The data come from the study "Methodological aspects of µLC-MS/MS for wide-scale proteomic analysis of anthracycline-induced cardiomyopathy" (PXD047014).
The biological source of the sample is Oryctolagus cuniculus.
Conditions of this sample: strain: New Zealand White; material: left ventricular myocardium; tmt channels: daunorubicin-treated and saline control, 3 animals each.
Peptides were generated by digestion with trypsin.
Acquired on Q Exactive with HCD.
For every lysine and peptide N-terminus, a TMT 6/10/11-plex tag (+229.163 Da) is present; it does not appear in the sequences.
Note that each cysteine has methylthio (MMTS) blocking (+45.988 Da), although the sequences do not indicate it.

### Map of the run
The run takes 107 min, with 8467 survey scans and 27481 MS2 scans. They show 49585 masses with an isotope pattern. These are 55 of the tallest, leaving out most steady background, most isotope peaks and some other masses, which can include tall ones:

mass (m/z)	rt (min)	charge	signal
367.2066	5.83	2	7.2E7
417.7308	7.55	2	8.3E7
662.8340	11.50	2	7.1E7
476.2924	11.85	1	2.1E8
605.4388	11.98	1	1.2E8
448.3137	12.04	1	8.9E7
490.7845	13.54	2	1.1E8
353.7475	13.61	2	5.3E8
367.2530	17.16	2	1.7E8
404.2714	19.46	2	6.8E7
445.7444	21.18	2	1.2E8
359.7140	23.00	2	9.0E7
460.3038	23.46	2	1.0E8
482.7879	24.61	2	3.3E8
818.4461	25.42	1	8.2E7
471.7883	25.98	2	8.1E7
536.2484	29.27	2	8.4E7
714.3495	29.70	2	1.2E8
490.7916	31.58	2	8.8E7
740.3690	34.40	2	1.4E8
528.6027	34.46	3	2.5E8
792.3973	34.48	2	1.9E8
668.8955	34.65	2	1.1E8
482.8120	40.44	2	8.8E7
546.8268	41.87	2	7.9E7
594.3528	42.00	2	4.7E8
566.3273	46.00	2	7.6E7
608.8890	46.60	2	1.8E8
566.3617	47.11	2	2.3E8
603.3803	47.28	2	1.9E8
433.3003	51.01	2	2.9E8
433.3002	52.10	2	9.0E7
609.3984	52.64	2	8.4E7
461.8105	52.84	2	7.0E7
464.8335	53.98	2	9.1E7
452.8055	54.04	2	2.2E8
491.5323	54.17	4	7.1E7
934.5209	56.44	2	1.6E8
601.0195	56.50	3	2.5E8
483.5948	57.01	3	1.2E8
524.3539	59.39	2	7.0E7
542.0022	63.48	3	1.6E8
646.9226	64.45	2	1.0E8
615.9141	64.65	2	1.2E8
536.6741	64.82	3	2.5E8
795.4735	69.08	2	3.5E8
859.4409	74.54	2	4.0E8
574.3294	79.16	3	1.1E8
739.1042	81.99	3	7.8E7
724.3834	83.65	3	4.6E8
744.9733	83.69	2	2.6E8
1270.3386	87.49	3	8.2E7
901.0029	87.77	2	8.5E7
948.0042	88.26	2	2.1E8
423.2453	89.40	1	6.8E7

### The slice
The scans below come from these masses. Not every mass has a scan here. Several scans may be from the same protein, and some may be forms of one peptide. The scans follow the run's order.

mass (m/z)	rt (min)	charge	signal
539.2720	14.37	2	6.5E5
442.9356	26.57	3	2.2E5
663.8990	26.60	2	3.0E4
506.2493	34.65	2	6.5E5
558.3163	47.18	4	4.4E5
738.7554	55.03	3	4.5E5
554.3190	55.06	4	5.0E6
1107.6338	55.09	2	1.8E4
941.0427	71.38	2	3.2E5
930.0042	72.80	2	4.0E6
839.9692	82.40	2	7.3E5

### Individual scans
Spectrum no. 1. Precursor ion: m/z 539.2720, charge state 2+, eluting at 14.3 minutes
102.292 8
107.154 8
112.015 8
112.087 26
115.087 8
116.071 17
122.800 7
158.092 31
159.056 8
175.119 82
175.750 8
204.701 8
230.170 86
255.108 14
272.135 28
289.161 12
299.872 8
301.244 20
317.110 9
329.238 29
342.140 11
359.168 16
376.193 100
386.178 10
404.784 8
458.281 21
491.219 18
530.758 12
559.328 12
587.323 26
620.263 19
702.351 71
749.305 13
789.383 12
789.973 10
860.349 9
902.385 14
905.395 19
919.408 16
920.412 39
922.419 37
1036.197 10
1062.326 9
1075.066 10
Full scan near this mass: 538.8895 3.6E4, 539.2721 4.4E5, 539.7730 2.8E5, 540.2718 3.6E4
Fragment assignments:
y1 175.119
y2 289.161
y3 376.193
y4 491.219
y5 620.263
y6 749.305
b1 329.238
b2 458.281
b3 587.323
b4 702.351
b5 789.383
y1-NH3 158.092
y2-NH3 272.135
y3-NH3 359.168
a1 301.244
a3 559.328
prec-NH3++ 530.758
internal DSN 317.110
immonium R-NH3 112.087
tag ion 230.170
What it could be: {"VEEDSNR": "99%"}
Protein: Protein phosphatase 1 regulatory subunit (PPP1R12B, A0A5F9CKM6)

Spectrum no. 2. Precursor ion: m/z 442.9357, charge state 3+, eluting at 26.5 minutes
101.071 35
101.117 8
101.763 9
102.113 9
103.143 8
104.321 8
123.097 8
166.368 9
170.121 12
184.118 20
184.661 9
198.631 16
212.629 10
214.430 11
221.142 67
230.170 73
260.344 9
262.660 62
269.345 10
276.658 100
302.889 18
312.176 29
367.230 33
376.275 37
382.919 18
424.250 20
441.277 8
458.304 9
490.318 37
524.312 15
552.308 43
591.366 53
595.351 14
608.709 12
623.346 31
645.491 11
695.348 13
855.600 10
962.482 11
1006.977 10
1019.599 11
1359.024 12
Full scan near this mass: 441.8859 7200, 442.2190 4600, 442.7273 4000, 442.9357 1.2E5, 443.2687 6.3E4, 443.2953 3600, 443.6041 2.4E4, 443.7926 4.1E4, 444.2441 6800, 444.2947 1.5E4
Fragment assignments:
y1 376.275
y2 490.318
y3 591.366
b1 367.230
b1++ 184.118
b2 424.250
b2++ 212.629
b3 552.308
b3++ 276.658
b4 623.346
b4++ 312.176
a3 524.312
a4 595.351
immonium Q 101.071
tag ion 230.170
What it could be: {"HGQALTNK": "99%"}
Protein: Ceruloplasmin (CP, A0A5F9CI66)

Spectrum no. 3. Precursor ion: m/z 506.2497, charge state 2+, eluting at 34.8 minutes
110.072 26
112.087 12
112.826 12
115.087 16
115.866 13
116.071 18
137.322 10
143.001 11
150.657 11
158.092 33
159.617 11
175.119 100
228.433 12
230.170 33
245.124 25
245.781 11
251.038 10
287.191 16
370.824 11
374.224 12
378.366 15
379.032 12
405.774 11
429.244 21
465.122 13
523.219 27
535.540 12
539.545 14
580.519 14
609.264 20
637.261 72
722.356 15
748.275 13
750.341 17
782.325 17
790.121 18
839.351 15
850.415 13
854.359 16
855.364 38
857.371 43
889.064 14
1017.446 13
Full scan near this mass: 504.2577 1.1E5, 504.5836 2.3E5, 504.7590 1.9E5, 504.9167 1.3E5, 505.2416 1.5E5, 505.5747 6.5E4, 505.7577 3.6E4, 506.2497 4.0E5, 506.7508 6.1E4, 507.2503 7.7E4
Fragment assignments:
y1 175.119
b1 287.191
b2 374.224
b3 523.219
b4 637.261
b5 750.341
y1-NH3 158.092
y2-NH3 245.124
a4 609.264
a5 722.356
immonium R-NH3 112.087
tag ion 230.170
What it could be: {"GSCNLSR": "95%"}
Protein: glutamine--fructose-6-phosphate transaminase (isomerizing) (GFPT1, A0A5F9DRV0)

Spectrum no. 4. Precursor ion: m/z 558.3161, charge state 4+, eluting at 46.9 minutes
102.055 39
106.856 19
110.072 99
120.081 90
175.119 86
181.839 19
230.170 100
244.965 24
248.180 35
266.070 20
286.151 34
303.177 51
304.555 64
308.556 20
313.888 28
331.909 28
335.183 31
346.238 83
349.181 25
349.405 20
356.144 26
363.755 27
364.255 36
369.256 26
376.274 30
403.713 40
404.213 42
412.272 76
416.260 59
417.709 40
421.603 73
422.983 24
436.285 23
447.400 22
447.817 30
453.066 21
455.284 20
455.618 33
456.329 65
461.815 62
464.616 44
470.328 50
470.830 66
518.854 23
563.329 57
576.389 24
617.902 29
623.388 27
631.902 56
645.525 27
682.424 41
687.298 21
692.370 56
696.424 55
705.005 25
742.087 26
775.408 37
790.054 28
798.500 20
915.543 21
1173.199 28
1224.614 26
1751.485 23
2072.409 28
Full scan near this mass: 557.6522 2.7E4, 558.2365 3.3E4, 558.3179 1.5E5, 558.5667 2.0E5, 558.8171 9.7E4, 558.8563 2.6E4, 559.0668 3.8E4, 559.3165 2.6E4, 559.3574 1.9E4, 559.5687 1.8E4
Fragment assignments:
y1 175.119
y2 303.177
y3 416.260
y4 563.329
y5 692.370
b4++ 470.328
b4+++ 313.888
b5++ 518.854
b5+++ 346.238
b7++ 631.902
b7+++ 421.603
b8++ 696.424
b8+++ 464.616
y2-NH3 286.151
y6-CH4SO 775.408
b2-NH3++ 363.755
b4-NH3++ 461.815
b7-NH3++ 623.388
internal PEE 356.144
immonium E 102.055
immonium F 120.081
tag ion 230.170
What it could be: {"RKPVPPEEM[Oxidation]EFIQR": "99%"}
Protein: Alpha-ketoglutarate dehydrogenase subunit 4 (KGD4, G1SNJ3)

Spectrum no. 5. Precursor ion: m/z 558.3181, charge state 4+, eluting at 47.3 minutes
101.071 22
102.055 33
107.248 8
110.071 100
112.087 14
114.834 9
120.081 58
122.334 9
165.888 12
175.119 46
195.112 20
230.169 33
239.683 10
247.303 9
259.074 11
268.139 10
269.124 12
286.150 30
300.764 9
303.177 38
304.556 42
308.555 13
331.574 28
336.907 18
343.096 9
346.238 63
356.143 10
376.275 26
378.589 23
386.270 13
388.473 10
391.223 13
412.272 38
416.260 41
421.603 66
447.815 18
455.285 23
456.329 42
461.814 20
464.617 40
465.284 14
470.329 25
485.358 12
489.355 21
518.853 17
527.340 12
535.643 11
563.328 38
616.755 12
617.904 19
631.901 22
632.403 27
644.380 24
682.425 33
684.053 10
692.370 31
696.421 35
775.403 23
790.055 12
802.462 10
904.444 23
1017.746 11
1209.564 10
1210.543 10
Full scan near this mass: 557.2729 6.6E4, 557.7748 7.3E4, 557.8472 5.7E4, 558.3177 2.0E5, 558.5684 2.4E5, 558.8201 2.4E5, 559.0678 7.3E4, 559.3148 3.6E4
The same precursor as scan 4 and at about the same time. Shared peaks include scan 4's b7+++, b8++, b8+++, y1, y2, y3, y4 and y5.
Fragment assignments:
y1 175.119
y2 303.177
y3 416.260
y4 563.328
y5 692.370
b1 386.270
b4++ 470.329
b5++ 518.853
b5+++ 346.238
b6+++ 378.589
b7++ 631.901
b7+++ 421.603
b8++ 696.421
b8+++ 464.617
y2-NH3 286.150
y6-CH4SO 775.403
y7-CH4SO 904.444
b4-NH3++ 461.814
internal PP 195.112
internal PEE 356.143
immonium Q 101.071
immonium E 102.055
immonium R-NH3 112.087
immonium F 120.081
tag ion 230.169
b7++ isotope 632.403
What it could be: {"RKPVPPEEM[Oxidation]EFIQR": "99%"}
Protein: Alpha-ketoglutarate dehydrogenase subunit 4 (KGD4, G1SNJ3)

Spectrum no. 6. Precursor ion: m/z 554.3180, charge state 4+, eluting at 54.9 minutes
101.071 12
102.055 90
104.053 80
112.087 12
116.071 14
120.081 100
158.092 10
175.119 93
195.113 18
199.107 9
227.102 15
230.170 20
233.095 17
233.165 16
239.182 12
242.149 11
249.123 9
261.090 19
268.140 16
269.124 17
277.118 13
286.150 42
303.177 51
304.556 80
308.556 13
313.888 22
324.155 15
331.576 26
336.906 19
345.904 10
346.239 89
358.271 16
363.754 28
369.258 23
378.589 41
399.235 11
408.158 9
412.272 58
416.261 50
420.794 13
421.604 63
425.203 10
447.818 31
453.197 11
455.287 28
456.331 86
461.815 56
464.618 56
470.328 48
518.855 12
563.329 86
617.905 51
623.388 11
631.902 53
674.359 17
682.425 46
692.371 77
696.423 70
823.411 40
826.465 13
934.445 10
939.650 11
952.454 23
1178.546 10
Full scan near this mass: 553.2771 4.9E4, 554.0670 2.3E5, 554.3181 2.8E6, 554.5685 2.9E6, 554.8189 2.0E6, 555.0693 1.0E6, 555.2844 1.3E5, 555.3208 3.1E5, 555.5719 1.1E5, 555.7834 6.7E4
Compared with scan 4, the neutral mass is about 15.99 Da lighter. Recurring here: that scan's b7+++, b8++, b8+++, y1, y2, y3, y4 and y5.
Fragment assignments:
y1 175.119
y2 303.177
y3 416.261
y4 563.329
y5 692.371
y6 823.411
y7 952.454
y9 1178.546
b3++ 420.794
b4 939.650
b4++ 470.328
b4+++ 313.888
b5++ 518.855
b5+++ 346.239
b6+++ 378.589
b7++ 631.902
b7+++ 421.604
b8++ 696.423
b8+++ 464.618
b10++ 826.465
y1-NH3 158.092
y2-NH3 286.150
y3-NH3 399.235
y5-H2O 674.359
y7-H2O 934.445
b2-NH3++ 363.754
b4-NH3++ 461.815
b7-NH3++ 623.388
internal PP 195.113
internal PE-CO 199.107
internal PE 227.102
internal EM-CO 233.095
internal IQ 242.149
internal EF-CO 249.123
internal EM 261.090
internal EF 277.118
internal PPE 324.155
internal MEF 408.158
internal PPEE 453.197
immonium Q 101.071
immonium E 102.055
immonium M 104.053
immonium R-NH3 112.087
immonium F 120.081
tag ion 230.170
What it could be: {"RKPVPPEEMEFIQR": "99%"}
Protein: Alpha-ketoglutarate dehydrogenase subunit 4 (KGD4, G1SNJ3)

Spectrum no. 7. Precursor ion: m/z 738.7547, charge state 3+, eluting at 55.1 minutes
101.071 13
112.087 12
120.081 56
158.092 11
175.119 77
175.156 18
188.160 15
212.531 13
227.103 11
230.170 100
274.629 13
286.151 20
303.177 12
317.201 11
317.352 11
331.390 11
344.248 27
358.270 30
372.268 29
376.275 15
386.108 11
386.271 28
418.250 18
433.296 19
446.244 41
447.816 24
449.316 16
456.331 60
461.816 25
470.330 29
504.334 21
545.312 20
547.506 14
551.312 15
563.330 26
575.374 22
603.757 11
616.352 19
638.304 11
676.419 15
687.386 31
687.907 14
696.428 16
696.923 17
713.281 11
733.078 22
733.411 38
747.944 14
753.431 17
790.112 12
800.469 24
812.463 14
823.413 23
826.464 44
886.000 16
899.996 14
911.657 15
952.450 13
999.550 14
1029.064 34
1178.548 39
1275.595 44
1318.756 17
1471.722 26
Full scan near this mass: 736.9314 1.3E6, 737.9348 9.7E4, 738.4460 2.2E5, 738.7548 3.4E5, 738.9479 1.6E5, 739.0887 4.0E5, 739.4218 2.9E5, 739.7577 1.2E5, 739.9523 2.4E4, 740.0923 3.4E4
Same neutral mass as scan 6, in a different charge state and at about the same time. Recurring here: that scan's b8++, b10++, y1, y2, y4, y6, y7 and y9.
Fragment assignments:
y1 175.119
y2 303.177
y4 563.330
y6 823.413
y7 952.450
y9 1178.548
y10 1275.595
y10++ 638.304
y12 1471.722
b1 386.271
b2++ 372.268
b4++ 470.330
b8++ 696.428
b10++ 826.464
b11++ 899.996
y1-NH3 158.092
y2-NH3 286.151
b4-NH3++ 461.816
b8-NH3++ 687.907
b9-NH3++ 753.431
prec-NH3+++ 733.078
internal PE 227.103
internal PPEEME 713.281
immonium Q 101.071
immonium R-NH3 112.087
immonium F 120.081
tag ion 230.170
prec-NH3+++ isotope 733.411
What it could be: {"RKPVPPEEMEFIQR": "99%"}
Protein: Alpha-ketoglutarate dehydrogenase subunit 4 (KGD4, G1SNJ3)
Probably co-isolated: SEVAALTAAGK, charge 2, m/z 738.45; its peaks: y1 376.275, y2 433.296, b2 446.244, y3 504.334, b3 545.312, y4 575.374, b4 616.352, y5 676.419, b5 687.386, b6 800.469

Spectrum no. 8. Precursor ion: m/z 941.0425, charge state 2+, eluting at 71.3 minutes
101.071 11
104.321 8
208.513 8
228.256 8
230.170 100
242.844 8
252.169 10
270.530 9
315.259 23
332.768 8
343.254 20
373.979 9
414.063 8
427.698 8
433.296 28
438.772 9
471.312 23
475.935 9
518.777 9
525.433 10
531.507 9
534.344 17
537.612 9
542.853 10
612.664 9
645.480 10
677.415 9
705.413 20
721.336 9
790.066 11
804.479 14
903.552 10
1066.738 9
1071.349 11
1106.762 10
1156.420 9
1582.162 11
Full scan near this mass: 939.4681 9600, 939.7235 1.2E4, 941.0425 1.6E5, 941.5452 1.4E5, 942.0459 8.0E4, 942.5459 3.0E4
Fragment assignments:
y2 433.296
y3 534.344
b1 343.254
b2 471.312
b4 705.413
b5 804.479
b6 903.552
a1 315.259
a4 677.415
immonium Q 101.071
tag ion 230.170
What it could be: {"IQSFVVEDTVTGK": "99%"}
Protein: Antiviral innate immune response receptor RIG-I (RIGI, G1SMD2)

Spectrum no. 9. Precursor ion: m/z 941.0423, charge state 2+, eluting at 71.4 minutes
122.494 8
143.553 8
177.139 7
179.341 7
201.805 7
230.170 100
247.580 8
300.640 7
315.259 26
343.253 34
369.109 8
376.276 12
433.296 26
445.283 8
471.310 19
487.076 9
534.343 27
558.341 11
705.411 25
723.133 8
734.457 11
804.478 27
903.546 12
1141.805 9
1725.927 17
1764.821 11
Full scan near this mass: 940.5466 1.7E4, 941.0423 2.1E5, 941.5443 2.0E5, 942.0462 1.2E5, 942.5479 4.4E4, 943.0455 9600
The same precursor as scan 8 and at about the same time. Shared peaks include scan 8's b1, b2, b4, b5, b6, y2 and y3.
Fragment assignments:
y1 376.276
y2 433.296
y3 534.343
y5 734.457
b1 343.253
b2 471.310
b3 558.341
b4 705.411
b5 804.478
b6 903.546
a1 315.259
tag ion 230.170
What it could be: {"IQSFVVEDTVTGK": "99%"}
Protein: Antiviral innate immune response receptor RIG-I (RIGI, G1SMD2)

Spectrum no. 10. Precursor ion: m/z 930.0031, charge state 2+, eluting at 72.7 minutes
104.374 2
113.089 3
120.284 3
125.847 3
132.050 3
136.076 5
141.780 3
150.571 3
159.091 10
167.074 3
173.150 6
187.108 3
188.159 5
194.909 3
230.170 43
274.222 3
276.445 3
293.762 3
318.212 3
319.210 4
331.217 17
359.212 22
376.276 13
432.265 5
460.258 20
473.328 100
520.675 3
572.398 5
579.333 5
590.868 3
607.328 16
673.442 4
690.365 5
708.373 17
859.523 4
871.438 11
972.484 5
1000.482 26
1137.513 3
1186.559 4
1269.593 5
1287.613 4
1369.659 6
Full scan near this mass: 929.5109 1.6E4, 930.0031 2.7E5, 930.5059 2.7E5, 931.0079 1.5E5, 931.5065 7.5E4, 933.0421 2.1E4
Fragment assignments:
y1 376.276
y2 473.328
y3 572.398
y4 673.442
y5 859.523
b1 359.212
b2 460.258
b3 607.328
b4 708.373
b5 871.438
b6 1000.482
b7 1186.559
b8 1287.613
b4-H2O 690.365
b8-H2O 1269.593
a1 331.217
a2 432.265
a3 579.333
a6 972.484
immonium Y 136.076
immonium W 159.091
tag ion 230.170
What it could be: {"ETFTYEWTVPK": "99%"}
Protein: Ceruloplasmin (CP, A0A5F9CI66)

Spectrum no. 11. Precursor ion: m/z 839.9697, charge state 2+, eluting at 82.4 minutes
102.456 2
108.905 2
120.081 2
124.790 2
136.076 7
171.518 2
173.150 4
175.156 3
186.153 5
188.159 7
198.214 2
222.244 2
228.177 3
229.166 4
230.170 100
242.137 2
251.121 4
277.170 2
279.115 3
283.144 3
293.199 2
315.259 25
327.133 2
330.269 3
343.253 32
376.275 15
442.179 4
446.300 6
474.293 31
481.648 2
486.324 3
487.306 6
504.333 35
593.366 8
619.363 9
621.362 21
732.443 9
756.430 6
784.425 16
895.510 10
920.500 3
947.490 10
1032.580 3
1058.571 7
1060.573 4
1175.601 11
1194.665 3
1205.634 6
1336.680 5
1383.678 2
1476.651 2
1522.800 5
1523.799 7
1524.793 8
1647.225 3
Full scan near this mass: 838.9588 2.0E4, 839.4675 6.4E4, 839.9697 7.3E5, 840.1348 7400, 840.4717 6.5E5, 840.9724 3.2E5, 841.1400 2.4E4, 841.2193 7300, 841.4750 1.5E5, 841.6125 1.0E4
Fragment assignments:
y1 376.275
y2 504.333
y3 619.363
y4 732.443
y5 895.510
y6 1058.571
y7 1205.634
y8 1336.680
b1 343.253
b2 474.293
b3 621.362
b4 784.425
b5 947.490
b6 1060.573
b7 1175.601
y2-H2O 486.324
y2-NH3 487.306
a1 315.259
a2 446.300
a3 593.366
a4 756.430
a6 1032.580
internal MF-CO 251.121
internal MF 279.115
internal YY 327.133
internal MFY 442.179
immonium F 120.081
immonium Y 136.076
tag ion 230.170
What it could be: {"IMFYYLDQK": "99%"}
Protein: Antiviral innate immune response receptor RIG-I (RIGI, G1SMD2)

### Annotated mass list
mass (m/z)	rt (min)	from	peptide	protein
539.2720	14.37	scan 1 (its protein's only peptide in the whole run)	VEEDSNR	PPP1R12B (rests on one peptide)
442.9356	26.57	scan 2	HGQALTNK	Ceruloplasmin (A0A5F9CI66)
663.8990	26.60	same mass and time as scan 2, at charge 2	HGQALTNK	Ceruloplasmin (A0A5F9CI66)
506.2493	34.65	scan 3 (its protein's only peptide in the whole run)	GSCNLSR	GFPT1 (rests on one peptide)
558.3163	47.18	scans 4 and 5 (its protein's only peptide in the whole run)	RKPVPPEEM[Oxidation]EFIQR	KGD4 (rests on one peptide)
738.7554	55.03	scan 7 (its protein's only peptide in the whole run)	RKPVPPEEMEFIQR	KGD4 (rests on one peptide)
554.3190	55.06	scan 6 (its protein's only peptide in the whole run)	RKPVPPEEMEFIQR	KGD4 (rests on one peptide)
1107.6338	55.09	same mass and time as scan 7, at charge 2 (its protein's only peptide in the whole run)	RKPVPPEEMEFIQR	KGD4 (rests on one peptide)
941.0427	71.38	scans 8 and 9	IQSFVVEDTVTGK	RIGI
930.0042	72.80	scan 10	ETFTYEWTVPK	Ceruloplasmin (A0A5F9CI66)
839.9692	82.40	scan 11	IMFYYLDQK	RIGI

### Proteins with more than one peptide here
- Scans 2 and 10: 2 peptides of Ceruloplasmin (CP, A0A5F9CI66). These scans cover residues 302-309 and 515-525 of its 1098 residues.
- Scans 8, 9 and 11: 2 peptides of Antiviral innate immune response receptor RIG-I (RIGI, G1SMD2). These scans cover residues 387-395 and 890-902 of its 926 residues.